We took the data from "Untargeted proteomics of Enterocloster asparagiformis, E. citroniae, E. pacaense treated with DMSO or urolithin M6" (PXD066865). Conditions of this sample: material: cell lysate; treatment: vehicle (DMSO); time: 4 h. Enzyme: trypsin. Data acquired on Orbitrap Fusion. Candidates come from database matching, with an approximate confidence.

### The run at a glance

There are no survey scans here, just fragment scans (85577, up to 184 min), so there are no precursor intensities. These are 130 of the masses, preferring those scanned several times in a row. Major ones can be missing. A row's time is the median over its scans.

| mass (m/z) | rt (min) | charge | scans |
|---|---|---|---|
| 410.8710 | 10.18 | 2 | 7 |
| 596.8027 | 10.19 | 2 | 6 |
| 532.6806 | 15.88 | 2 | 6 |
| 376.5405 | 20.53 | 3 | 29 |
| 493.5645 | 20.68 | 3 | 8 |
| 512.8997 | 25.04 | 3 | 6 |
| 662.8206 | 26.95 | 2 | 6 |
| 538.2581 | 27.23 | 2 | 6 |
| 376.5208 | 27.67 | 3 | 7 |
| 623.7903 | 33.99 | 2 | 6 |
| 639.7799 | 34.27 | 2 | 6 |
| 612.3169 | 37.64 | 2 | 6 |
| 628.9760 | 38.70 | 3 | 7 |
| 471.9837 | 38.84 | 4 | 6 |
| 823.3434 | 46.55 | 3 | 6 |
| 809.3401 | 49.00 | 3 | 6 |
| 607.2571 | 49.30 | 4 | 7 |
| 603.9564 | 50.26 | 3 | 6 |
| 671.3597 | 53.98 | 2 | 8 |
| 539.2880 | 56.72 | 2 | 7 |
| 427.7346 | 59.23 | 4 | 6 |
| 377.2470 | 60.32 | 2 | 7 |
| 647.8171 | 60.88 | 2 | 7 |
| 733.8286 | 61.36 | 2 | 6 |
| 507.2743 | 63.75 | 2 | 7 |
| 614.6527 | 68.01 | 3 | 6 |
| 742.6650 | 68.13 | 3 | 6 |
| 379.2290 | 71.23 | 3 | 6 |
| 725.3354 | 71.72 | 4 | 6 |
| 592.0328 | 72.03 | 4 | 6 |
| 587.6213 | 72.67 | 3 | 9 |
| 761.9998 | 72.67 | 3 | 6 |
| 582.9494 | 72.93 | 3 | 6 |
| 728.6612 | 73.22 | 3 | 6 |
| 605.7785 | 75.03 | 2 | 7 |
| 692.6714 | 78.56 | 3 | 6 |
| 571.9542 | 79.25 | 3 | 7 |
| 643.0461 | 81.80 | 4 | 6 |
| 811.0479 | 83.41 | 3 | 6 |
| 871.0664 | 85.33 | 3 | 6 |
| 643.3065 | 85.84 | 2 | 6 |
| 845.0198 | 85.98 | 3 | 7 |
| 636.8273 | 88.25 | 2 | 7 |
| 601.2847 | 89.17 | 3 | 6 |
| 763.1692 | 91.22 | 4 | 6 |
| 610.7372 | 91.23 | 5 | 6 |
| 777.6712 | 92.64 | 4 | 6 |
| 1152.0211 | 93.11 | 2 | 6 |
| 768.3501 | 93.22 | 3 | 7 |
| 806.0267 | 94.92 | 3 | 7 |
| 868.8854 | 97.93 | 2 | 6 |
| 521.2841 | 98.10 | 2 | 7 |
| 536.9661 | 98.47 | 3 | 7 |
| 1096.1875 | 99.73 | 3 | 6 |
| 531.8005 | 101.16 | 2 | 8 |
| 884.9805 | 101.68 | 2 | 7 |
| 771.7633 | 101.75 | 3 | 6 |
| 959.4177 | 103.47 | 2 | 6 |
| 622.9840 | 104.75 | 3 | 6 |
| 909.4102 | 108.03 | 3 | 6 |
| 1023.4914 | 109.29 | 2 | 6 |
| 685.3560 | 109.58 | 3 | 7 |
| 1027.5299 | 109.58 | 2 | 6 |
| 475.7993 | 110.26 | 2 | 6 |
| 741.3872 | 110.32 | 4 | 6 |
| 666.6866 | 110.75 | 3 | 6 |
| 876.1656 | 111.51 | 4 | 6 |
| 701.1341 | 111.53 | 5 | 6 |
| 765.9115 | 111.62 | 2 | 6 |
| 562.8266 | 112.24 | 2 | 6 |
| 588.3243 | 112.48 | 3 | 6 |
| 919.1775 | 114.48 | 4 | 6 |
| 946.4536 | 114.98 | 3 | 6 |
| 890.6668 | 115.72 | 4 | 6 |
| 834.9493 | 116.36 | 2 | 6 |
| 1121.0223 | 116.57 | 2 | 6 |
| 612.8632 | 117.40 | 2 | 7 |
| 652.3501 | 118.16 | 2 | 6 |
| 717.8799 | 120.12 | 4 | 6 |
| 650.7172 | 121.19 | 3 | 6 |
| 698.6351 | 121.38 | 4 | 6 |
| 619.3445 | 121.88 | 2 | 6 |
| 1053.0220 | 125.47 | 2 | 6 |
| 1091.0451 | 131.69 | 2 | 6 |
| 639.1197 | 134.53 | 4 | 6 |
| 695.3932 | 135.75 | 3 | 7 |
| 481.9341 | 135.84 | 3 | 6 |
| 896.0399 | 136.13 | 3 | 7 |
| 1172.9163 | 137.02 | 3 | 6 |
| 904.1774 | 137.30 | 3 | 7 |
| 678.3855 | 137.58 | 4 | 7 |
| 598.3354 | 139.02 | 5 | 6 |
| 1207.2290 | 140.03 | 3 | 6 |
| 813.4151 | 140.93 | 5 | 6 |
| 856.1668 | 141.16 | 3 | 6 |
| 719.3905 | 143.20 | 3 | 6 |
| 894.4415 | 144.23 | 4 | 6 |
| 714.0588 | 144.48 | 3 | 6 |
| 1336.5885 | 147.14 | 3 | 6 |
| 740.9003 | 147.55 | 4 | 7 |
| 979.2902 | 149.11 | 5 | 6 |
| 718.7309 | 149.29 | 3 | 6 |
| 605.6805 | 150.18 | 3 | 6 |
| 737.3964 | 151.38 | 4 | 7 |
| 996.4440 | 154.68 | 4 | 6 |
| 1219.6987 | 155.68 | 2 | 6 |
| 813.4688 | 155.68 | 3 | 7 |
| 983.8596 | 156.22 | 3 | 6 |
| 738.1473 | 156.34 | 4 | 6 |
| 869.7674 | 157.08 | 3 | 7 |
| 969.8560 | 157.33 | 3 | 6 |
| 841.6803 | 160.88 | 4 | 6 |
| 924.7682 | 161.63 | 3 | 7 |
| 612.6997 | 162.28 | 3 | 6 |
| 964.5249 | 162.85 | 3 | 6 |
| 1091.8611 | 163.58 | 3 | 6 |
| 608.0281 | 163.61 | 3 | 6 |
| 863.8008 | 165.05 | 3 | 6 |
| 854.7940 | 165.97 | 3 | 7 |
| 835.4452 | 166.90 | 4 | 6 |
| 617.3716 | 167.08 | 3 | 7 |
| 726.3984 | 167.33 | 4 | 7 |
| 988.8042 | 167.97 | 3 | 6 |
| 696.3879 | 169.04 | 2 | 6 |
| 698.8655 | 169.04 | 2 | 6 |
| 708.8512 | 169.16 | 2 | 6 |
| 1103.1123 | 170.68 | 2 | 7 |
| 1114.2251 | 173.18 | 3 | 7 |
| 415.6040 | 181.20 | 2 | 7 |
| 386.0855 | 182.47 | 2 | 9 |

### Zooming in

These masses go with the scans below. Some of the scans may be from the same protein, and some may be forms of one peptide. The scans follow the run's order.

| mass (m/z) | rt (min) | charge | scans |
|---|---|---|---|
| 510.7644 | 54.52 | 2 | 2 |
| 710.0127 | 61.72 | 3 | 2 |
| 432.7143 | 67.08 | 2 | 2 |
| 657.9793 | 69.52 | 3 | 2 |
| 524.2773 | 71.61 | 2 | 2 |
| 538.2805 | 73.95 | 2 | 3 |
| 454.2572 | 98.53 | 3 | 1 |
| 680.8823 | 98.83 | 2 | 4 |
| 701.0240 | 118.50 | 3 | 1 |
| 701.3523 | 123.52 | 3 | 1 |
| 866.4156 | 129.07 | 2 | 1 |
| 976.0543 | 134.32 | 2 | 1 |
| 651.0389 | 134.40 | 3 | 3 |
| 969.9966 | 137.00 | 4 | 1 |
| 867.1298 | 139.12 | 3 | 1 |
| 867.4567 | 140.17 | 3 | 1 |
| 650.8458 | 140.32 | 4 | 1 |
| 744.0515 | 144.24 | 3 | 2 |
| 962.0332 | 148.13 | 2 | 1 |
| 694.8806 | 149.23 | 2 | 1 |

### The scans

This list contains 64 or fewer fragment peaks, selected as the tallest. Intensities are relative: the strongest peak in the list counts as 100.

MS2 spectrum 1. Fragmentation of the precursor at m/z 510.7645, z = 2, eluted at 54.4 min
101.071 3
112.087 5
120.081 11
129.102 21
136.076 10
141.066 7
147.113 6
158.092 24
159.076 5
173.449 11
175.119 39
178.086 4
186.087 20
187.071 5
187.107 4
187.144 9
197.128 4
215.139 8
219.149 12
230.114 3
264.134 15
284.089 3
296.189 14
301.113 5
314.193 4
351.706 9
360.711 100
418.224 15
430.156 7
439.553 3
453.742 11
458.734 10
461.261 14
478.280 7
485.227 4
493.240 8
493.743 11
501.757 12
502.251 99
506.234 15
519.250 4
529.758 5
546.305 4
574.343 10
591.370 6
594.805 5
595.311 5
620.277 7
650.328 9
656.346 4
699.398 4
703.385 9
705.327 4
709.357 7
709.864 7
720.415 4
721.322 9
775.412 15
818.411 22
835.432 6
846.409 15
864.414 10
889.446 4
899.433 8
Proposed peptides:
#1 NADELFRR (prob. 99%)
What each peak is:
* 175.119 = y1
* 591.370 = y4
* 296.189 = y4++
* 720.415 = y5
* 360.711 = y5++
* 418.224 = y6++
* 453.742 = y7++
* 186.087 = b2
* 301.113 = b3
* 430.156 = b4
* 846.409 = b7
* 314.193 = y2-NH3
* 461.261 = y3-NH3
* 574.343 = y4-NH3
* 703.385 = y5-NH3
* 351.706 = y5-H2O++
* 818.411 = y6-NH3
* 889.446 = y7-NH3
* 284.089 = b3-NH3
* 158.092 = a2
* 501.757 = precursor-H2O++
* 502.251 = precursor-NH3++
* 159.076 = internal-AD-CO
* 187.071 = internal-AD
* 546.305 = internal-ELFR
* 112.087 = imm R-NH3
* 120.081 = imm F

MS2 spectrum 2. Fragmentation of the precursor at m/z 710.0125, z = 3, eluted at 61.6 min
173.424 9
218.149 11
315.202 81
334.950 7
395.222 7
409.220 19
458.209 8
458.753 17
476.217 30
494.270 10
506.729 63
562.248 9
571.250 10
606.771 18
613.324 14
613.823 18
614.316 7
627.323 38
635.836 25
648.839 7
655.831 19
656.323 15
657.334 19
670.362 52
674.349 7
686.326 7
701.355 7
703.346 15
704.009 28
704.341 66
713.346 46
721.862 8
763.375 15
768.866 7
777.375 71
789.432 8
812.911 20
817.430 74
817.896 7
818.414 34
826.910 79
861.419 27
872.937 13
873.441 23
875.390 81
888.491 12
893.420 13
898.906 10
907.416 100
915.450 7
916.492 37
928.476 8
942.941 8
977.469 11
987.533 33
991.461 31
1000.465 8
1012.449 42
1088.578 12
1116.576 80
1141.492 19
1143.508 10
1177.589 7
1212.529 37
Proposed peptides:
#1 RVQASQFVAEHGDQVC[+58.0055]PAK (prob. 90%)
What each peak is:
* 218.149 = y2
* 315.202 = y3
* 476.217 = y4
* 703.346 = y6
* 875.390 = y8
* 1012.449 = y9
* 506.729 = y9++
* 1141.492 = y10
* 571.250 = y10++
* 1212.529 = y11
* 606.771 = y11++
* 670.362 = b6
* 817.430 = b7
* 409.220 = b7++
* 916.492 = b8
* 458.753 = b8++
* 987.533 = b9
* 494.270 = b9++
* 1116.576 = b10
* 627.323 = b11++
* 655.831 = b12++
* 713.346 = b13++
* 777.375 = b14++
* 826.910 = b15++
* 907.416 = b16++
* 991.461 = b18++
* 458.209 = y4-H2O
* 562.248 = y10-H2O++
* 768.866 = b14-NH3++
* 817.896 = b15-H2O++
* 898.906 = b16-NH3++
* 789.432 = a7
* 1088.578 = a10
* 704.009 = precursor-H2O+++
* 704.341 = precursor-NH3+++

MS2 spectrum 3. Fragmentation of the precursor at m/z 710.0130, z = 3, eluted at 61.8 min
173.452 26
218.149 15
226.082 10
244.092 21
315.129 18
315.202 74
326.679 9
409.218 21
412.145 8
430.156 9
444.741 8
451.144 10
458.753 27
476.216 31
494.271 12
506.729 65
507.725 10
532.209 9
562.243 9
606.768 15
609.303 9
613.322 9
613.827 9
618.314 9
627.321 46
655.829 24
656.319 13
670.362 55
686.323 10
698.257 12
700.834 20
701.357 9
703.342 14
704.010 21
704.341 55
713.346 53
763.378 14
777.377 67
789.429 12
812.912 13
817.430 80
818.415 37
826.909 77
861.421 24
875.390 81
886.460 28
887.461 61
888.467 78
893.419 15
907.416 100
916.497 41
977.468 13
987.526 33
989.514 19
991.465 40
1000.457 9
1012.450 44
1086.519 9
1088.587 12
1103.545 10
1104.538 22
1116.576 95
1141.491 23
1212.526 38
Same precursor as scan 2 and at about the same time. The peaks in common include scan 2's y4, y6, y8, y9, y9++, y10, y11 and y11++.
Proposed peptides:
#1 RVQASQFVAEHGDQVC[+58.0055]PAK (prob. 90%)
What each peak is:
* 218.149 = y2
* 315.202 = y3
* 476.216 = y4
* 703.342 = y6
* 875.390 = y8
* 1012.450 = y9
* 506.729 = y9++
* 1141.491 = y10
* 1212.526 = y11
* 606.768 = y11++
* 670.362 = b6
* 817.430 = b7
* 409.218 = b7++
* 916.497 = b8
* 458.753 = b8++
* 987.526 = b9
* 494.271 = b9++
* 1116.576 = b10
* 627.321 = b11++
* 655.829 = b12++
* 713.346 = b13++
* 777.377 = b14++
* 826.909 = b15++
* 907.416 = b16++
* 991.465 = b18++
* 562.243 = y10-H2O++
* 326.679 = b6-H2O++
* 618.314 = b11-H2O++
* 1088.587 = a10
* 704.010 = precursor-H2O+++
* 704.341 = precursor-NH3+++
* 244.092 = internal-DQ

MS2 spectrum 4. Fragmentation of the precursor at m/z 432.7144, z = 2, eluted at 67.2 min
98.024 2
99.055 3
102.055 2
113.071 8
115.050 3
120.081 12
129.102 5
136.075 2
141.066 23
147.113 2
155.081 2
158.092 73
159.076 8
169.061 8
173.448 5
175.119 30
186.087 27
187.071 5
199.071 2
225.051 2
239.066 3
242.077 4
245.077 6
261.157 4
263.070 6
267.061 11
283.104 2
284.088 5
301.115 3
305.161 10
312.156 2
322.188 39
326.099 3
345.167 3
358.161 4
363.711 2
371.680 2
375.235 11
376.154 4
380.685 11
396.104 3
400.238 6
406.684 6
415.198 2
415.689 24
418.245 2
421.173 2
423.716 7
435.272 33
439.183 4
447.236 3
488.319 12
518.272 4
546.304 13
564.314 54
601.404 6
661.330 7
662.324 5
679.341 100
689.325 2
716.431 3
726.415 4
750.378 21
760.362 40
Compared with scan 1, the neutral mass is about 156.10 Da lighter. Recurring here: scan 1's b2, b3 and y1. Shifted by that mass: scan 1's y4 to 435.272 (y3 here), y5 to 564.314 (y4 here).
Proposed peptides:
#1 NADELFR (prob. 99%)
What each peak is:
* 175.119 = y1
* 322.188 = y2
* 435.272 = y3
* 564.314 = y4
* 679.341 = y5
* 750.378 = y6
* 186.087 = b2
* 301.115 = b3
* 305.161 = y2-NH3
* 418.245 = y3-NH3
* 546.304 = y4-H2O
* 661.330 = y5-H2O
* 169.061 = b2-NH3
* 283.104 = b3-H2O
* 284.088 = b3-NH3
* 158.092 = a2
* 159.076 = internal-AD-CO
* 187.071 = internal-AD
* 245.077 = internal-DE
* 358.161 = internal-DEL
* 102.055 = imm E
* 120.081 = imm F

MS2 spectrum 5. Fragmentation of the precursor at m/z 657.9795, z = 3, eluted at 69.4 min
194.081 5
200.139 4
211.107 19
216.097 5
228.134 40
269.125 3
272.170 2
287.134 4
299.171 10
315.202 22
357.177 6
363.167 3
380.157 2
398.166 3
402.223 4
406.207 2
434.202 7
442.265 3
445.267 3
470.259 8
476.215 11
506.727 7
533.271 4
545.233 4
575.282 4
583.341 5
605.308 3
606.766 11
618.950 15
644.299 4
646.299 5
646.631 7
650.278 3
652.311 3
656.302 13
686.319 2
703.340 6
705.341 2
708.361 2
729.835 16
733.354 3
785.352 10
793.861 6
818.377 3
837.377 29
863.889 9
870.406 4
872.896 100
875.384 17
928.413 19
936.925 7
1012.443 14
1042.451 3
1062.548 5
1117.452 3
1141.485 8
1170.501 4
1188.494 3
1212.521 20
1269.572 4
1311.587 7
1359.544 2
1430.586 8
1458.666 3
Relative to scan 2, the neutral mass is about 156.10 Da lighter. Shared peaks include scan 2's y4, y6, y8, y9, y9++, y10, y11 and y11++.
Proposed peptides:
#1 VQASQFVAEHGDQVC[+58.0055]PAK (prob. 90%)
What each peak is:
* 315.202 = y3
* 476.215 = y4
* 575.282 = y5
* 703.340 = y6
* 818.377 = y7
* 875.384 = y8
* 1012.443 = y9
* 506.727 = y9++
* 1141.485 = y10
* 1212.521 = y11
* 606.766 = y11++
* 1311.587 = y12
* 656.302 = y12++
* 1458.666 = y13
* 729.835 = y13++
* 793.861 = y14++
* 837.377 = y15++
* 872.896 = y16++
* 936.925 = y17++
* 228.134 = b2
* 299.171 = b3
* 1269.572 = b12
* 686.319 = y6-NH3
* 785.352 = y14-NH3++
* 863.889 = y16-H2O++
* 928.413 = y17-NH3++
* 211.107 = b2-NH3
* 644.299 = b6-NH3
* 200.139 = a2
* 216.097 = internal-SQ
* 269.125 = internal-QAS-H2O
* 287.134 = internal-QAS
* 363.167 = internal-SQF
* 434.202 = internal-ASQF

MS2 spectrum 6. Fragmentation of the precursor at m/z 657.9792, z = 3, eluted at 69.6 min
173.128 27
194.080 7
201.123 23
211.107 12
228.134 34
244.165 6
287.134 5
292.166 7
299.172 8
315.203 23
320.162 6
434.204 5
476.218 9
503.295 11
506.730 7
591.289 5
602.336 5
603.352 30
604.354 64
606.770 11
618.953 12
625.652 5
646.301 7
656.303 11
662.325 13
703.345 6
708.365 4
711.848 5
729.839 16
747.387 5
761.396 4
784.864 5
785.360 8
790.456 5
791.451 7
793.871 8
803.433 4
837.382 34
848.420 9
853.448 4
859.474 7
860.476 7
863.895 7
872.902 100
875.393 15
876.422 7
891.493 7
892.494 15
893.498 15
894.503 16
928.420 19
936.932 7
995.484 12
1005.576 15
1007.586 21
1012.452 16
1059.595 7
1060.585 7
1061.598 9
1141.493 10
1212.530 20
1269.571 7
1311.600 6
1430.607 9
The same precursor as scan 5 and at about the same time. The peaks in common include scan 5's y11++, y12, y12++, y13++, y14++, y15++, y16++ and y17++.
Proposed peptides:
#1 VQASQFVAEHGDQVC[+58.0055]PAK (prob. 90%)
What each peak is:
* 315.203 = y3
* 476.218 = y4
* 703.345 = y6
* 875.393 = y8
* 1012.452 = y9
* 506.730 = y9++
* 1141.493 = y10
* 1212.530 = y11
* 606.770 = y11++
* 1311.600 = y12
* 656.303 = y12++
* 729.839 = y13++
* 793.871 = y14++
* 837.382 = y15++
* 872.902 = y16++
* 936.932 = y17++
* 228.134 = b2
* 299.172 = b3
* 201.123 = y2-NH3
* 784.864 = y14-H2O++
* 785.360 = y14-NH3++
* 863.895 = y16-H2O++
* 928.420 = y17-NH3++
* 211.107 = b2-NH3
* 287.134 = internal-QAS
* 434.204 = internal-ASQF

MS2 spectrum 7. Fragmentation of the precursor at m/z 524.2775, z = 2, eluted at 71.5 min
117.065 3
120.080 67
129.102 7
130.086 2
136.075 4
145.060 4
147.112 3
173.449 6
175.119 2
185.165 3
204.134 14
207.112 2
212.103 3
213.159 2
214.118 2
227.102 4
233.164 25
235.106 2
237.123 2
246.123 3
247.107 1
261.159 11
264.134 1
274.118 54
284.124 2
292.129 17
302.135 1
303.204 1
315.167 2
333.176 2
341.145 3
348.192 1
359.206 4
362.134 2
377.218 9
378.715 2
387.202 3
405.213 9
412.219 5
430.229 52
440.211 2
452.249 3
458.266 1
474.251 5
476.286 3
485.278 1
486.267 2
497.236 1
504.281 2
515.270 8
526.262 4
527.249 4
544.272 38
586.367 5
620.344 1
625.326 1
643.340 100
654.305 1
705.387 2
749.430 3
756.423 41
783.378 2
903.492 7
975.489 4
Proposed peptides:
#1 GSFIVNPEGK (prob. 99%)
What each peak is:
* 147.112 = y1
* 204.134 = y2
* 333.176 = y3
* 430.229 = y4
* 544.272 = y5
* 643.340 = y6
* 756.423 = y7
* 378.715 = y7++
* 903.492 = y8
* 452.249 = y8++
* 145.060 = b2
* 292.129 = b3
* 405.213 = b4
* 504.281 = b5
* 129.102 = y1-H2O
* 130.086 = y1-NH3
* 315.167 = y3-H2O
* 412.219 = y4-H2O
* 526.262 = y5-H2O
* 527.249 = y5-NH3
* 625.326 = y6-H2O
* 274.118 = b3-H2O
* 387.202 = b4-H2O
* 486.267 = b5-H2O
* 117.065 = a2
* 264.134 = a3
* 377.218 = a4
* 476.286 = a5
* 515.270 = precursor-H2O++
* 185.165 = internal-IV-CO
* 207.112 = internal-SF-CO
* 212.103 = internal-NP
* 213.159 = internal-IV
* 214.118 = internal-VN
* 227.102 = internal-PE
* 233.164 = internal-FI-CO
* 235.106 = internal-SF
* 261.159 = internal-FI
* 284.124 = internal-PEG
* 341.145 = internal-NPE
* 348.192 = internal-SFI
* 440.211 = internal-VNPE
* 120.080 = imm F

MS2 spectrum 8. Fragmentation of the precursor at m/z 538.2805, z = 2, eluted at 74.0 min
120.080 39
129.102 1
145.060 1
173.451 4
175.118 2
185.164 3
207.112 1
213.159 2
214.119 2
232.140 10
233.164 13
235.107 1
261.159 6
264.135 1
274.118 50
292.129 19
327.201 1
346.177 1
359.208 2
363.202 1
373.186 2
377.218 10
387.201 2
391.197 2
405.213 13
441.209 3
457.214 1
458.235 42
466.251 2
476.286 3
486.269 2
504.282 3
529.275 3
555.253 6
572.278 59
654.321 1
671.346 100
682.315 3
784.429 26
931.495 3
Proposed peptides:
#1 GSFIVNPEGR (prob. 99%)
What each peak is:
* 175.118 = y1
* 232.140 = y2
* 458.235 = y4
* 572.278 = y5
* 671.346 = y6
* 784.429 = y7
* 931.495 = y8
* 466.251 = y8++
* 145.060 = b2
* 292.129 = b3
* 405.213 = b4
* 504.282 = b5
* 441.209 = y4-NH3
* 555.253 = y5-NH3
* 654.321 = y6-NH3
* 274.118 = b3-H2O
* 387.201 = b4-H2O
* 486.269 = b5-H2O
* 264.135 = a3
* 377.218 = a4
* 476.286 = a5
* 529.275 = precursor-H2O++
* 185.164 = internal-IV-CO
* 207.112 = internal-SF-CO
* 213.159 = internal-IV
* 214.119 = internal-VN
* 233.164 = internal-FI-CO
* 235.107 = internal-SF
* 261.159 = internal-FI
* 327.201 = internal-IVN
* 120.080 = imm F

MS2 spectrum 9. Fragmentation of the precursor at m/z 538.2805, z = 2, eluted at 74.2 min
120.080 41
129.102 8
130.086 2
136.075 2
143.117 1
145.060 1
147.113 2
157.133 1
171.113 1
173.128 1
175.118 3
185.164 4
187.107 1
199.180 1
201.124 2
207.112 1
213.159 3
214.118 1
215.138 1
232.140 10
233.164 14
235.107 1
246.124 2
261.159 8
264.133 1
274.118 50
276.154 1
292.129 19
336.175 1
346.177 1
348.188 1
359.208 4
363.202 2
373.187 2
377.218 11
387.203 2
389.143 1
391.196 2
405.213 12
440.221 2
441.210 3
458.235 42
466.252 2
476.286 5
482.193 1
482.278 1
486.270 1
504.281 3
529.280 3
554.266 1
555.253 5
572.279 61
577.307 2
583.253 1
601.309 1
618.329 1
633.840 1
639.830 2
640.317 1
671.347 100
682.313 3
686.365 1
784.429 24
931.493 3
The same precursor as scan 8 and at about the same time. Recurring here: that scan's y1, y2, y4, y5, y6, y7, y8 and y8++.
Proposed peptides:
#1 GSFIVNPEGR (prob. 99%)
What each peak is:
* 175.118 = y1
* 232.140 = y2
* 458.235 = y4
* 572.279 = y5
* 671.347 = y6
* 336.175 = y6++
* 784.429 = y7
* 931.493 = y8
* 466.252 = y8++
* 145.060 = b2
* 292.129 = b3
* 405.213 = b4
* 504.281 = b5
* 618.329 = b6
* 440.221 = y4-H2O
* 441.210 = y4-NH3
* 554.266 = y5-H2O
* 555.253 = y5-NH3
* 274.118 = b3-H2O
* 387.203 = b4-H2O
* 486.270 = b5-H2O
* 264.133 = a3
* 377.218 = a4
* 476.286 = a5
* 529.280 = precursor-H2O++
* 185.164 = internal-IV-CO
* 207.112 = internal-SF-CO
* 213.159 = internal-IV
* 214.118 = internal-VN
* 233.164 = internal-FI-CO
* 235.107 = internal-SF
* 261.159 = internal-FI
* 120.080 = imm F

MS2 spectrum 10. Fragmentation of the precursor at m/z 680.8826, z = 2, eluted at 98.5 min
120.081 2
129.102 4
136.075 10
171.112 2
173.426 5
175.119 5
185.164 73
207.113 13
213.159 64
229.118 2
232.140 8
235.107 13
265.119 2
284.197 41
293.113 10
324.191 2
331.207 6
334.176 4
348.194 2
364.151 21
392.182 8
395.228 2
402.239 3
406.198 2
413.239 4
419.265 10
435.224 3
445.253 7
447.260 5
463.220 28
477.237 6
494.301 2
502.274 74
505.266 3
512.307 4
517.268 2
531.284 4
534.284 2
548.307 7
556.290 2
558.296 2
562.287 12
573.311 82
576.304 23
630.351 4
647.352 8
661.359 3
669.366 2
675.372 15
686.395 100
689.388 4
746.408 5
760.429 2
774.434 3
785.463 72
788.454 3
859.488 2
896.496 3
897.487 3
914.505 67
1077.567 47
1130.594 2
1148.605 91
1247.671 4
Proposed peptides:
#1 IVAYEVIAGNVGR (prob. 99%)
What each peak is:
* 175.119 = y1
* 232.140 = y2
* 331.207 = y3
* 445.253 = y4
* 502.274 = y5
* 573.311 = y6
* 686.395 = y7
* 785.463 = y8
* 914.505 = y9
* 1077.567 = y10
* 1148.605 = y11
* 1247.671 = y12
* 213.159 = b2
* 284.197 = b3
* 447.260 = b4
* 576.304 = b5
* 675.372 = b6
* 788.454 = b7
* 859.488 = b8
* 669.366 = y7-NH3
* 896.496 = y9-H2O
* 1130.594 = y11-H2O
* 558.296 = b5-H2O
* 185.164 = a2
* 419.265 = a4
* 548.307 = a5
* 171.112 = internal-VA
* 207.113 = internal-AY-CO
* 229.118 = internal-EV
* 235.107 = internal-AY
* 265.119 = internal-YE-CO
* 293.113 = internal-YE
* 334.176 = internal-VAY
* 364.151 = internal-AYE
* 392.182 = internal-YEV
* 413.239 = internal-EVIA
* 463.220 = internal-VAYE
* 505.266 = internal-YEVI
* 136.075 = imm Y

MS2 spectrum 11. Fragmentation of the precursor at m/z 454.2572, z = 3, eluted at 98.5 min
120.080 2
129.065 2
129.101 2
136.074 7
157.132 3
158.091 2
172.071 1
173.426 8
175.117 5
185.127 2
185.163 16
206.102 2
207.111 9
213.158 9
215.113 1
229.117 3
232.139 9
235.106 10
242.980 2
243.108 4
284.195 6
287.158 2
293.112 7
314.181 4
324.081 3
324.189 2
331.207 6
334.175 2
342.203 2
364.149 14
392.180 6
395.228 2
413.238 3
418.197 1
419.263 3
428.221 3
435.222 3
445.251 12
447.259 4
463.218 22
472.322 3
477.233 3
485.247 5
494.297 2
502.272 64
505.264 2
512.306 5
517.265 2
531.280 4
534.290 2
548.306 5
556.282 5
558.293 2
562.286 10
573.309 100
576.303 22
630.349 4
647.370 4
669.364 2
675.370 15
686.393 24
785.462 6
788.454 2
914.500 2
Same neutral mass as scan 10, in a different charge state and at about the same time. Recurring here: that scan's y2, y3, y4, y5, y6, y7, y8 and y9.
Proposed peptides:
#1 IVAYEVIAGNVGR (prob. 99%)
What each peak is:
* 175.117 = y1
* 232.139 = y2
* 331.207 = y3
* 445.251 = y4
* 502.272 = y5
* 573.309 = y6
* 287.158 = y6++
* 686.393 = y7
* 785.462 = y8
* 914.500 = y9
* 213.158 = b2
* 284.195 = b3
* 447.259 = b4
* 576.303 = b5
* 675.370 = b6
* 788.454 = b7
* 158.091 = y1-NH3
* 215.113 = y2-NH3
* 314.181 = y3-NH3
* 428.221 = y4-NH3
* 485.247 = y5-NH3
* 556.282 = y6-NH3
* 669.364 = y7-NH3
* 558.293 = b5-H2O
* 185.163 = a2
* 419.263 = a4
* 548.306 = a5
* 129.065 = internal-AG
* 157.132 = internal-IA-CO
* 172.071 = internal-GN
* 185.127 = internal-IA
* 207.111 = internal-AY-CO
* 229.117 = internal-EV
* 235.106 = internal-AY
* 243.108 = internal-AGN
* 293.112 = internal-YE
* 324.189 = internal-EVI-H2O
* 334.175 = internal-VAY
* 342.203 = internal-EVI
* 364.149 = internal-AYE
* 392.180 = internal-YEV
* 413.238 = internal-EVIA
* 463.218 = internal-VAYE
* 505.264 = internal-YEVI
* 136.074 = imm Y

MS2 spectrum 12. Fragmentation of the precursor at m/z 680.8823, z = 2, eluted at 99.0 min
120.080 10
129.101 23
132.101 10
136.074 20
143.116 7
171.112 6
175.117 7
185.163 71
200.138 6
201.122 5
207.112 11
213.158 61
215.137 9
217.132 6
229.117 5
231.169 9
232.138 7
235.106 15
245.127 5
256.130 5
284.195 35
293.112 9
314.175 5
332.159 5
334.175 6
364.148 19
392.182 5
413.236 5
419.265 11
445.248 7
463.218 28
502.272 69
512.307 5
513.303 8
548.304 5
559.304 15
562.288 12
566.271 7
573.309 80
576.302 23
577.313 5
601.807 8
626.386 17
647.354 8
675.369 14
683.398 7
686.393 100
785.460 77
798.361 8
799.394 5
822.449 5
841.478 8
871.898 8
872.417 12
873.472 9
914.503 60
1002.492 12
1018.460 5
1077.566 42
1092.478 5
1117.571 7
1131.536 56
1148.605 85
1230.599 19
Same neutral mass as scan 11, at another charge and at about the same time. Shared peaks include scan 11's y1, y2, y4, y5, y6, y7, y8 and y9.
Proposed peptides:
#1 IVAYEVIAGNVGR (prob. 99%)
What each peak is:
* 175.117 = y1
* 232.138 = y2
* 445.248 = y4
* 502.272 = y5
* 573.309 = y6
* 686.393 = y7
* 785.460 = y8
* 914.503 = y9
* 1077.566 = y10
* 1148.605 = y11
* 213.158 = b2
* 284.195 = b3
* 576.302 = b5
* 675.369 = b6
* 841.478 = b8-H2O
* 185.163 = a2
* 548.304 = a5
* 143.116 = internal-VA-CO
* 171.112 = internal-VA
* 201.122 = internal-EV-CO
* 207.112 = internal-AY-CO
* 229.117 = internal-EV
* 235.106 = internal-AY
* 293.112 = internal-YE
* 334.175 = internal-VAY
* 364.148 = internal-AYE
* 392.182 = internal-YEV
* 413.236 = internal-EVIA
* 463.218 = internal-VAYE
* 136.074 = imm Y

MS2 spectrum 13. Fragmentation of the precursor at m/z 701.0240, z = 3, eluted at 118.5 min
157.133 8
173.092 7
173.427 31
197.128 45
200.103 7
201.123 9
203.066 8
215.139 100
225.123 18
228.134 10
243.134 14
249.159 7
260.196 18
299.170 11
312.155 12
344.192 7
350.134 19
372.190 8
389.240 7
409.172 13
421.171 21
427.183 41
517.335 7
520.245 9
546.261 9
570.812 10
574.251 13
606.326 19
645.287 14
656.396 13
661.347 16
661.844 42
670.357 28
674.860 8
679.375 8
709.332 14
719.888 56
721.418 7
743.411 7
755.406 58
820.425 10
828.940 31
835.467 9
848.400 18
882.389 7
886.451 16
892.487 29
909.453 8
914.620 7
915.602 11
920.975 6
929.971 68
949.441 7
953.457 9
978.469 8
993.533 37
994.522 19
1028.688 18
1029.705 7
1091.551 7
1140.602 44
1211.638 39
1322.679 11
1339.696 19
Proposed peptides:
#1 EISDFAVQAFTGNGFKEIK (prob. 99%)
What each peak is:
* 260.196 = y2
* 389.240 = y3
* 517.335 = y4
* 721.418 = y6
* 835.467 = y7
* 892.487 = y8
* 993.533 = y9
* 1140.602 = y10
* 570.812 = y10++
* 1211.638 = y11
* 606.326 = y11++
* 1339.696 = y12
* 670.357 = y12++
* 719.888 = y13++
* 755.406 = y14++
* 828.940 = y15++
* 886.451 = y16++
* 929.971 = y17++
* 243.134 = b2
* 1322.679 = y12-NH3
* 661.347 = y12-H2O++
* 661.844 = y12-NH3++
* 820.425 = y15-NH3++
* 920.975 = y17-H2O++
* 225.123 = b2-H2O
* 312.155 = b3-H2O
* 427.183 = b4-H2O
* 574.251 = b5-H2O
* 645.287 = b6-H2O
* 848.400 = b16-NH3++
* 215.139 = a2
* 200.103 = internal-QA
* 201.123 = internal-IS
* 203.066 = internal-SD
* 228.134 = internal-VQ
* 299.170 = internal-AVQ
* 350.134 = internal-SDF
* 421.171 = internal-SDFA

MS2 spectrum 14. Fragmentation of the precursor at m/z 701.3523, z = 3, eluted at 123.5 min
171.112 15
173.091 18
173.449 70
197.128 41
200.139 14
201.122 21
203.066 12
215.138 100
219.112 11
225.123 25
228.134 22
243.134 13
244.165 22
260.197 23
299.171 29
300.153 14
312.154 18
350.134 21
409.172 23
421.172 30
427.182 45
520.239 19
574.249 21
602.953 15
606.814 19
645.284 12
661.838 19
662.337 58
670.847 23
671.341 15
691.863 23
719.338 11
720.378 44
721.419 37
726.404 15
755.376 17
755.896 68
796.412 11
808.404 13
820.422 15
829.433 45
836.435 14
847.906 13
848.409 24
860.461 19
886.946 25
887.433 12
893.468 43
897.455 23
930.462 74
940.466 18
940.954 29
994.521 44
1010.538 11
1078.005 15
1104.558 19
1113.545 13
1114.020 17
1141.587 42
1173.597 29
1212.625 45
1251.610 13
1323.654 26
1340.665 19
Relative to scan 13, the neutral mass is about 0.98 Da heavier. The peaks in common include scan 13's b2, y2 and y6. Shifted by that mass, divided by the ion's charge: scan 13's y8 to 893.468, y9 to 994.521, y10 to 1141.587, y11 to 1212.625, y11++ to 606.814.
Proposed peptides:
#1 EISDFAVQAFTGN[Deamidated]GFKEIK (prob. 98%)
What each peak is:
* 260.197 = y2
* 721.419 = y6
* 893.468 = y8
* 994.521 = y9
* 1141.587 = y10
* 1212.625 = y11
* 606.814 = y11++
* 1340.665 = y12
* 670.847 = y12++
* 720.378 = y13++
* 755.896 = y14++
* 829.433 = y15++
* 886.946 = y16++
* 930.462 = y17++
* 243.134 = b2
* 1323.654 = y12-NH3
* 661.838 = y12-H2O++
* 662.337 = y12-NH3++
* 820.422 = y15-H2O++
* 225.123 = b2-H2O
* 312.154 = b3-H2O
* 427.182 = b4-H2O
* 574.249 = b5-H2O
* 645.284 = b6-H2O
* 848.409 = b16-H2O++
* 215.138 = a2
* 171.112 = internal-AV
* 200.139 = internal-VQ-CO
* 201.122 = internal-IS
* 203.066 = internal-SD
* 219.112 = internal-FA
* 228.134 = internal-VQ
* 299.171 = internal-AVQ
* 350.134 = internal-SDF
* 421.172 = internal-SDFA

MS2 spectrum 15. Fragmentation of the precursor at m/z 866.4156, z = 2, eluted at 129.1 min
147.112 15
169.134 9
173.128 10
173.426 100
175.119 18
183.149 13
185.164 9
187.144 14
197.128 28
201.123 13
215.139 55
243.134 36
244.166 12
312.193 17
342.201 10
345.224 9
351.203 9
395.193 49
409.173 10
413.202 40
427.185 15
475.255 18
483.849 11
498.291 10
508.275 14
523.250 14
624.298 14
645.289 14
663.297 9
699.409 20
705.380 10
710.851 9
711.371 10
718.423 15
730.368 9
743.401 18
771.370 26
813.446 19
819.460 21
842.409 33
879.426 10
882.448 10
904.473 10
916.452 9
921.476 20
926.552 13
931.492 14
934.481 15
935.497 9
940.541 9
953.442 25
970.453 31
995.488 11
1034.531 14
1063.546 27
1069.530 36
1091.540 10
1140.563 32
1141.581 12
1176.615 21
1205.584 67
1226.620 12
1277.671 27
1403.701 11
Compared with scan 14, the neutral mass is about 370.22 Da lighter. Shared peaks include scan 14's b2. Moved by the same mass: scan 14's y6 to 351.203 (y3 here), y8 to 523.250 (y5 here), y9 to 624.298 (y6 here), y10 to 771.370 (y7 here), y11 to 842.409 (y8 here).
Proposed peptides:
#1 EISDFAVQAFTGN[Deamidated]GFK (prob. 95%)
What each peak is:
* 147.112 = y1
* 351.203 = y3
* 523.250 = y5
* 624.298 = y6
* 771.370 = y7
* 842.409 = y8
* 970.453 = y9
* 1069.530 = y10
* 1140.563 = y11
* 243.134 = b2
* 663.297 = b6
* 953.442 = y9-NH3
* 427.185 = b4-H2O
* 645.289 = b6-H2O
* 215.139 = a2

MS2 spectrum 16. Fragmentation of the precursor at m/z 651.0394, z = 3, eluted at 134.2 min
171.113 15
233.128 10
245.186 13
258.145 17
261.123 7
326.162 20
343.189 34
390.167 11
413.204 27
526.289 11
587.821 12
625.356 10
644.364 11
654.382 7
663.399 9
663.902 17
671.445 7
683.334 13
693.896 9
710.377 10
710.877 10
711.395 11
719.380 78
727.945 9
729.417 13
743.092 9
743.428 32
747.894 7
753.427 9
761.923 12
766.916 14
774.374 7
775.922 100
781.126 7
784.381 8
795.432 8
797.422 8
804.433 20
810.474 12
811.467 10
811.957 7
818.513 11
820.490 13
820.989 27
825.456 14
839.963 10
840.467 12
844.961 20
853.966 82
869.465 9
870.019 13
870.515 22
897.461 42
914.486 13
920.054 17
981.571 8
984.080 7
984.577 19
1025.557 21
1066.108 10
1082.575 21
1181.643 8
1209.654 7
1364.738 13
Proposed peptides:
#1 WRPGADTLKPSLDLVGLI (prob. 99%)
What each peak is:
* 245.186 = y2
* 343.189 = b2
* 683.334 = b6
* 784.381 = b7
* 897.461 = b8
* 1025.557 = b9
* 1209.654 = b11
* 719.380 = b13++
* 775.922 = b14++
* 825.456 = b15++
* 853.966 = b16++
* 326.162 = b2-NH3
* 710.377 = b13-H2O++
* 766.916 = b14-H2O++
* 844.961 = b16-H2O++
* 869.465 = a8
* 1181.643 = a11
* 171.113 = internal-GL
* 413.204 = internal-PSLD
* 526.289 = internal-PSLDL
* 625.356 = internal-PSLDLV
* 710.877 = b13-H2O++ isotope

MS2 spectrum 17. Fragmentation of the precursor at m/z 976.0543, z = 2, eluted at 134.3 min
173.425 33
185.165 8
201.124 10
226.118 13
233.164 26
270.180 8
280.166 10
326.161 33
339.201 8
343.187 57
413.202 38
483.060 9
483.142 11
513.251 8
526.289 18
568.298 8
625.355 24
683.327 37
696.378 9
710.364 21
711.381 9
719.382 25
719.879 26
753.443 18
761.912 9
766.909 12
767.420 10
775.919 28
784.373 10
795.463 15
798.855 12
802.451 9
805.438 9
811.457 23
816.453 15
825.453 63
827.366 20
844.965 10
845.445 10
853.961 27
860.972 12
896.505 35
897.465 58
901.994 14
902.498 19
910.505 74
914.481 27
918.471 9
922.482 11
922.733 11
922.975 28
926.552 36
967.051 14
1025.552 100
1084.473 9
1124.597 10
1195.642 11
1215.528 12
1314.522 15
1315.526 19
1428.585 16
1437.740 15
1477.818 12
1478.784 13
Same neutral mass as scan 16, in a different charge state and at about the same time. The peaks in common include that scan's b6, b7, b8, b9, b13++, b14++, b15++ and b16++.
Proposed peptides:
#1 WRPGADTLKPSLDLVGLI (prob. 99%)
What each peak is:
* 926.552 = y9
* 343.187 = b2
* 568.298 = b5
* 683.327 = b6
* 784.373 = b7
* 897.465 = b8
* 1025.552 = b9
* 1437.740 = b13
* 719.382 = b13++
* 775.919 = b14++
* 825.453 = b15++
* 853.961 = b16++
* 910.505 = b17++
* 326.161 = b2-NH3
* 766.909 = b14-H2O++
* 816.453 = b15-H2O++
* 844.965 = b16-H2O++
* 845.445 = b16-NH3++
* 901.994 = b17-NH3++
* 967.051 = precursor-H2O++
* 201.124 = internal-SL
* 226.118 = internal-PGA
* 270.180 = internal-LVG
* 413.202 = internal-PSLD
* 526.289 = internal-PSLDL
* 625.355 = internal-PSLDLV
* 719.879 = b13++ isotope
* 902.498 = b17-NH3++ isotope

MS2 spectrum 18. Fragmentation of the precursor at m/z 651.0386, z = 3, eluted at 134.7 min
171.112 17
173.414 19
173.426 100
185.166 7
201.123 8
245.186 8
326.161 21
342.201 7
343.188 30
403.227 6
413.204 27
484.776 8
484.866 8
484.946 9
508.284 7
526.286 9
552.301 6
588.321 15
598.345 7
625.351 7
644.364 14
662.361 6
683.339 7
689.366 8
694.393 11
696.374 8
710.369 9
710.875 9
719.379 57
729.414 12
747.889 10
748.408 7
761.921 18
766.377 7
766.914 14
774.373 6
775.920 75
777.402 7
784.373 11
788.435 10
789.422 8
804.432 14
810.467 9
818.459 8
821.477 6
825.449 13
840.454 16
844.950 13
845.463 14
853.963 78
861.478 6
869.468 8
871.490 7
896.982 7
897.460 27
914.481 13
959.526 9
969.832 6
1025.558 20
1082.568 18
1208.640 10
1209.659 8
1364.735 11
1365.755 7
The same neutral mass as scan 17, at another charge and at about the same time. The peaks in common include scan 17's b2, b7, b8, b9, b13++, b14++, b15++ and b16++.
Proposed peptides:
#1 WRPGADTLKPSLDLVGLI (prob. 99%)
What each peak is:
* 245.186 = y2
* 343.188 = b2
* 784.373 = b7
* 897.460 = b8
* 1025.558 = b9
* 719.379 = b13++
* 775.920 = b14++
* 825.449 = b15++
* 853.963 = b16++
* 326.161 = b2-NH3
* 710.369 = b13-H2O++
* 710.875 = b13-NH3++
* 766.914 = b14-H2O++
* 844.950 = b16-H2O++
* 845.463 = b16-NH3++
* 869.468 = a8
* 171.112 = internal-GL
* 201.123 = internal-SL
* 342.201 = internal-LDL
* 413.204 = internal-PSLD
* 526.286 = internal-PSLDL

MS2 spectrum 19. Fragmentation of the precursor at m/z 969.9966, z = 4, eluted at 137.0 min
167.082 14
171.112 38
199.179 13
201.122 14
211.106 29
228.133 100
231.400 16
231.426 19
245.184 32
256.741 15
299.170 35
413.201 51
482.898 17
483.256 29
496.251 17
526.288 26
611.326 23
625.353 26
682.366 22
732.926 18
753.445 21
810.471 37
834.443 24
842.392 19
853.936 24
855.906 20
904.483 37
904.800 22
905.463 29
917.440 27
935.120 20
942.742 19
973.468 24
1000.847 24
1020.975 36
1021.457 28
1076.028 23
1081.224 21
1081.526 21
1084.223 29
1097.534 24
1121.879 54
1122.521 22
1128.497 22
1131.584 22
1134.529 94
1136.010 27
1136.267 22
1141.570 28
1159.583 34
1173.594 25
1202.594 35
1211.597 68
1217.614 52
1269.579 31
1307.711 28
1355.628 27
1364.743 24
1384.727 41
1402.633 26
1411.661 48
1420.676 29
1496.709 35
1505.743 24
Proposed peptides:
#1 VQASQFVAEHGDQVC[+58.0055]PAKWQPGADTLKPSLDLVGLI with an M+1 precursor (prob. 60%)
What each peak is:
* 245.184 = y2
* 228.133 = b2
* 299.170 = b3
* 1097.534 = b10
* 1269.579 = b12
* 1496.709 = b14
* 1134.529 = b20++
* 1411.661 = b26++
* 211.106 = b2-NH3
* 496.251 = b5-H2O
* 413.201 = internal-PSLD
* 526.288 = internal-PSLDL
* 611.326 = internal-PAKWQ
* 625.353 = internal-PSLDLV

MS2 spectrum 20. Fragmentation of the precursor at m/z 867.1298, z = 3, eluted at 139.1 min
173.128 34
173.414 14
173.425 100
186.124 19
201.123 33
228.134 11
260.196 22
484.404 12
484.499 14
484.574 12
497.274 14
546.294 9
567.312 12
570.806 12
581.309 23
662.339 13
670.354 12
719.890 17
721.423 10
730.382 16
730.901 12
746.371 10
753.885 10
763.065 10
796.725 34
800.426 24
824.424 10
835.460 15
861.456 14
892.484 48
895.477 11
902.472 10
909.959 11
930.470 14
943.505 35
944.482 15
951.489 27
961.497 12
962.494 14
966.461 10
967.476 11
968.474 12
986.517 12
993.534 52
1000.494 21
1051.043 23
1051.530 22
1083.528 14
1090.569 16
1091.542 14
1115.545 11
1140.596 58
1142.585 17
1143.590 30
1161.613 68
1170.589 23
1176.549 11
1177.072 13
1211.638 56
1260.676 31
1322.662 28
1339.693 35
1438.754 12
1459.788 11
Against scan 13, the neutral mass is about 498.32 Da heavier. Recurring here: that scan's y8, y9, y10, y10++, y11, y12, y12++ and y13++.
Proposed peptides:
#1 SLIGKEISDFAVQAFTGNGFKEIK (prob. 99%)
What each peak is:
* 260.196 = y2
* 721.423 = y6
* 835.460 = y7
* 892.484 = y8
* 993.534 = y9
* 497.274 = y9++
* 1140.596 = y10
* 570.806 = y10++
* 1211.638 = y11
* 1339.693 = y12
* 670.354 = y12++
* 1438.754 = y13
* 719.890 = y13++
* 986.517 = y18++
* 1051.043 = y19++
* 1143.590 = y21++
* 800.426 = y22+++
* 201.123 = b2
* 943.505 = b9
* 1090.569 = b10
* 1161.613 = b11
* 581.309 = b11++
* 1260.676 = b12
* 1459.788 = b14
* 730.382 = b14++
* 1170.589 = b22++
* 1322.662 = y12-NH3
* 173.128 = a2
* 861.456 = precursor-NH3+++
* 186.124 = internal-GK
* 228.134 = internal-VQ

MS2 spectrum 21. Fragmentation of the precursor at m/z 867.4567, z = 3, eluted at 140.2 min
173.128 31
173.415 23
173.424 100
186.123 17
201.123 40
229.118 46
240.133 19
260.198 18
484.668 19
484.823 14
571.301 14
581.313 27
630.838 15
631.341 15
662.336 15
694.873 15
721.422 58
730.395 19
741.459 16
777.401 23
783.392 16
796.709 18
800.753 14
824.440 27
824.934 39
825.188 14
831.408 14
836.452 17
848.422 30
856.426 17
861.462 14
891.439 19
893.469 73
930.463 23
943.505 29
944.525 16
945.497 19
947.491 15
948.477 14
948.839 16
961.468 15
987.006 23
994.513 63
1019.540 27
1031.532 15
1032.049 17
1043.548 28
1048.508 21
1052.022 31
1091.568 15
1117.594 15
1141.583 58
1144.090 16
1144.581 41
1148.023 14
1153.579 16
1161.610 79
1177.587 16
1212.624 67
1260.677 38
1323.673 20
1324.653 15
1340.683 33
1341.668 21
Compared with scan 20, the neutral mass is about 0.98 Da heavier. Shared peaks include that scan's b2, b9, b11, b11++, b12, b14++, y2 and y6. Shifted by that mass, divided by the ion's charge: that scan's y7 to 836.452, y8 to 893.469, y9 to 994.513, y10 to 1141.583, y10++ to 571.301.
Proposed peptides:
#1 SLIGKEISDFAVQAFTGN[Deamidated]GFKEIK (prob. 98%)
What each peak is:
* 260.198 = y2
* 721.422 = y6
* 836.452 = y7
* 893.469 = y8
* 994.513 = y9
* 1141.583 = y10
* 571.301 = y10++
* 1212.624 = y11
* 1340.683 = y12
* 930.463 = y17++
* 987.006 = y18++
* 1144.090 = y21++
* 800.753 = y22+++
* 201.123 = b2
* 741.459 = b7
* 943.505 = b9
* 1161.610 = b11
* 581.313 = b11++
* 1260.677 = b12
* 630.838 = b12++
* 694.873 = b13++
* 730.395 = b14++
* 1323.673 = y12-NH3
* 662.336 = y12-NH3++
* 1144.581 = b11-NH3
* 173.128 = a2
* 861.462 = precursor-H2O+++
* 186.123 = internal-GK
* 631.341 = b12++ isotope

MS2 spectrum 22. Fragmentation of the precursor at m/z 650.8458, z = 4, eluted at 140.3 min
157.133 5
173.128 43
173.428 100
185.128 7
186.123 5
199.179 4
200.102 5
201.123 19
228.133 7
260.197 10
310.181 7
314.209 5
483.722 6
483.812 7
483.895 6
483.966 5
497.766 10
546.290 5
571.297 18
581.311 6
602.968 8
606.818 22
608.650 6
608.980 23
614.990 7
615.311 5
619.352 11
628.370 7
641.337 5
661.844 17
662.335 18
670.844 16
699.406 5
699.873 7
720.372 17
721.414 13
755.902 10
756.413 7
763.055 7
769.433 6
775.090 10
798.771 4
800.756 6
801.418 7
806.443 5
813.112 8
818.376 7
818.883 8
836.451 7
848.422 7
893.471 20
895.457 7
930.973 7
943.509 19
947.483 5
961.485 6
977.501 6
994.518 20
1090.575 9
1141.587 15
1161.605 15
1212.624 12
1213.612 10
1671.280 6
Same neutral mass as scan 21, at another charge and at about the same time. Recurring here: that scan's y6, y7, y8, y9, y10, y10++, y11 and y22+++.
Proposed peptides:
#1 SLIGKEISDFAVQAFTGN[Deamidated]GFKEIK (prob. 98%)
What each peak is:
* 260.197 = y2
* 721.414 = y6
* 836.451 = y7
* 893.471 = y8
* 994.518 = y9
* 497.766 = y9++
* 1141.587 = y10
* 571.297 = y10++
* 1212.624 = y11
* 606.818 = y11++
* 670.844 = y12++
* 720.372 = y13++
* 755.902 = y14++
* 763.055 = y21+++
* 800.756 = y22+++
* 201.123 = b2
* 314.209 = b3
* 628.370 = b6
* 943.509 = b9
* 1090.575 = b10
* 1161.605 = b11
* 581.311 = b11++
* 977.501 = y9-NH3
* 661.844 = y12-H2O++
* 662.335 = y12-NH3++
* 173.128 = a2
* 186.123 = internal-GK
* 200.102 = internal-QA
* 228.133 = internal-VQ

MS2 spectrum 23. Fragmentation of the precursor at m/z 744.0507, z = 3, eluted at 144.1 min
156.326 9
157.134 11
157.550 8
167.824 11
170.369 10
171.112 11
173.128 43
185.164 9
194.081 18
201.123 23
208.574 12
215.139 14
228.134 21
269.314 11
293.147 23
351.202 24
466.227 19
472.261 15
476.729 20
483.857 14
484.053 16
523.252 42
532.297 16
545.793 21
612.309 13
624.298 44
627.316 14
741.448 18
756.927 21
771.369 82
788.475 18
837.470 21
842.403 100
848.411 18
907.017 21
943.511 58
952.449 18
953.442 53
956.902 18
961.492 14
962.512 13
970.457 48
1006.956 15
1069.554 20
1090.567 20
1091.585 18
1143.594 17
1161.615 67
Against scan 21, the neutral mass is about 370.22 Da lighter. Shared peaks include scan 21's b2, b7, b9 and b11. Moved by the same mass: scan 21's y6 to 351.202 (y3 here), y7 to 466.227 (y4 here), y8 to 523.252 (y5 here), y9 to 624.298 (y6 here), y10 to 771.369 (y7 here).
Proposed peptides:
#1 SLIGKEISDFAVQAFTGN[Deamidated]GFK (prob. 98%)
What each peak is:
* 351.202 = y3
* 466.227 = y4
* 523.252 = y5
* 624.298 = y6
* 771.369 = y7
* 842.403 = y8
* 970.457 = y9
* 201.123 = b2
* 741.448 = b7
* 943.511 = b9
* 472.261 = b9++
* 1090.567 = b10
* 545.793 = b10++
* 1161.615 = b11
* 952.449 = y9-H2O
* 953.442 = y9-NH3
* 476.729 = y9-H2O++
* 1143.594 = b11-H2O
* 173.128 = a2
* 171.112 = internal-IG
* 228.134 = internal-VQ

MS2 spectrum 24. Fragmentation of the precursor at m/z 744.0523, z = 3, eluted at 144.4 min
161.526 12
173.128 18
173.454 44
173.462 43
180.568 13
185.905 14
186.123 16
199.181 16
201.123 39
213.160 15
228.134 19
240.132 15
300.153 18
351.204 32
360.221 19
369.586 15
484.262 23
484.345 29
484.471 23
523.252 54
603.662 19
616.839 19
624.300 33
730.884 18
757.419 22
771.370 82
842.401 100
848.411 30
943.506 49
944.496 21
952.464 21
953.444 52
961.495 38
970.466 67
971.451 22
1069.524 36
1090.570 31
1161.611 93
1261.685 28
The same precursor as scan 23 and at about the same time. The peaks in common include scan 23's b10, b11, y3, y5, y6, y7, y8 and y9.
Proposed peptides:
#1 SLIGKEISDFAVQAFTGN[Deamidated]GFK (prob. 95%)
What each peak is:
* 351.204 = y3
* 523.252 = y5
* 624.300 = y6
* 771.370 = y7
* 842.401 = y8
* 970.466 = y9
* 1069.524 = y10
* 201.123 = b2
* 943.506 = b9
* 1090.570 = b10
* 1161.611 = b11
* 952.464 = y9-H2O
* 953.444 = y9-NH3
* 173.128 = a2
* 186.123 = internal-GK
* 228.134 = internal-VQ

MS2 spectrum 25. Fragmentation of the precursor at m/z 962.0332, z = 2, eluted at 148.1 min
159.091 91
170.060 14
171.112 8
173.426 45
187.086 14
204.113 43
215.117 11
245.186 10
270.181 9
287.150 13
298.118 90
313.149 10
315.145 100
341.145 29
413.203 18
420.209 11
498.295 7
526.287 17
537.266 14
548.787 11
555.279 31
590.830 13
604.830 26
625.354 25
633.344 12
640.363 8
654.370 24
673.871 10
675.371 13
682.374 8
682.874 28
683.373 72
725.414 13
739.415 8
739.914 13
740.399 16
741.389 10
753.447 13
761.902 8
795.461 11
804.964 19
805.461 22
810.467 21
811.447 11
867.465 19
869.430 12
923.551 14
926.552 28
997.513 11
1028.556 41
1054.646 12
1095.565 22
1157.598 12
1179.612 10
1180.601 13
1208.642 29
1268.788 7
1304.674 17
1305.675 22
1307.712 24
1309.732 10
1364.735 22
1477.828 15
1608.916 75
Proposed peptides:
#1 WQPGADTLKPSLDLVGLI (prob. 90%)
What each peak is:
* 245.186 = y2
* 926.552 = y9
* 1054.646 = y10
* 1268.788 = y12
* 1608.916 = y16
* 804.964 = y16++
* 315.145 = b2
* 869.430 = b8
* 997.513 = b9
* 761.902 = b14++
* 811.447 = b15++
* 298.118 = b2-NH3
* 287.150 = a2
* 270.181 = internal-LVG
* 341.145 = internal-PGAD
* 413.203 = internal-PSLD
* 526.287 = internal-PSLDL
* 555.279 = internal-PGADTL
* 625.354 = internal-PSLDLV
* 159.091 = imm W
* 805.461 = y16++ isotope
Probably co-isolated: FIHINIEPSQIGMVFEPELGIVSDAK/3 at m/z 961.83, with y4 420.209, y10 1028.556, y11 1157.598, b10 1179.612, y12 1304.674

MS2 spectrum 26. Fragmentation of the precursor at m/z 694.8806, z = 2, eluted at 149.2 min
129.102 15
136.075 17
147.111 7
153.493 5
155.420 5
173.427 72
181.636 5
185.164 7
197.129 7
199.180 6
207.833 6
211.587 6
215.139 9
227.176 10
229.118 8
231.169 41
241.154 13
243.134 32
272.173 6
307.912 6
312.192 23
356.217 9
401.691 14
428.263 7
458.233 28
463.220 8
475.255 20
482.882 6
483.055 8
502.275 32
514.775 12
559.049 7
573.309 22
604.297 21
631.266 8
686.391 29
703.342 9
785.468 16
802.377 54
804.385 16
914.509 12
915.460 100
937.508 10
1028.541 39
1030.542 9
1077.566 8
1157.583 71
Against scan 10, this peptide measures about 28.00 Da heavier. Recurring here: that scan's y5, y6, y7, y8, y9 and y10. Shifted by that mass: scan 10's b2 to 241.154, b3 to 312.192, b4 to 475.255, b5 to 604.297.
Proposed peptides:
#1 [Formyl]-IVAYEVIAGNVGR (prob. 90%)
What each peak is:
* 502.275 = y5
* 573.309 = y6
* 686.391 = y7
* 785.468 = y8
* 914.509 = y9
* 1077.566 = y10
* 241.154 = b2
* 312.192 = b3
* 475.255 = b4
* 604.297 = b5
* 463.220 = internal-VAYE
* 136.075 = imm Y

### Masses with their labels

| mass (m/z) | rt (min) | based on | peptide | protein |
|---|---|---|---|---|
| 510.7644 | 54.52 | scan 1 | NADELFRR | ahpC |
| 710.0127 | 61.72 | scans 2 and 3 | RVQASQFVAEHGDQVC[+58.0055]PAK | ahpC |
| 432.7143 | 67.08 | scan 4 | NADELFR | ahpC |
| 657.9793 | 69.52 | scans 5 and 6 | VQASQFVAEHGDQVC[+58.0055]PAK | ahpC |
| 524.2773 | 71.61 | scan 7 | GSFIVNPEGK | a variant or close relative of ahpC |
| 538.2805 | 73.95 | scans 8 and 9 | GSFIVNPEGR | ahpC |
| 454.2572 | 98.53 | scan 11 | IVAYEVIAGNVGR | ahpC |
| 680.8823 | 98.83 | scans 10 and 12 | IVAYEVIAGNVGR | ahpC |
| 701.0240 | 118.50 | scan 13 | EISDFAVQAFTGNGFKEIK | ahpC |
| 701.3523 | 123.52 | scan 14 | EISDFAVQAFTGN[Deamidated]GFKEIK | ahpC |
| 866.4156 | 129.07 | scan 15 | EISDFAVQAFTGN[Deamidated]GFK | ahpC |
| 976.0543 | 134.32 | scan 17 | WRPGADTLKPSLDLVGLI | ahpC |
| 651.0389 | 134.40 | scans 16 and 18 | WRPGADTLKPSLDLVGLI | ahpC |
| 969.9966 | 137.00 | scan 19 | VQASQFVAEHGDQVC[+58.0055]PAKWQPGADTLKPSLDLVGLI with an M+1 precursor (uncertain) | a variant or close relative of ahpC, if the peptide is right |
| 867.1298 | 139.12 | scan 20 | SLIGKEISDFAVQAFTGNGFKEIK | ahpC |
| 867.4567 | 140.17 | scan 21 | SLIGKEISDFAVQAFTGN[Deamidated]GFKEIK | ahpC |
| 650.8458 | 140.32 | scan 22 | SLIGKEISDFAVQAFTGN[Deamidated]GFKEIK | ahpC |
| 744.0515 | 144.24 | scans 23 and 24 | SLIGKEISDFAVQAFTGN[Deamidated]GFK | ahpC |
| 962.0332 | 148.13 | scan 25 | WQPGADTLKPSLDLVGLI | a variant or close relative of ahpC |
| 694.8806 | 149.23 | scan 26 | [Formyl]-IVAYEVIAGNVGR | ahpC |

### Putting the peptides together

- Scans 1, 2, 3, 4, 5, 6, 7, 8, 9, 10, 11, 12, 13, 14, 15, 16, 17, 18, 20, 21, 22, 23, 24, 25 and 26: 13 peptides of Alkyl hydroperoxide reductase C (ahpC, A0ABV1DC59, Enterocloster hominis) or of its close relatives. Scan 19 may belong here too.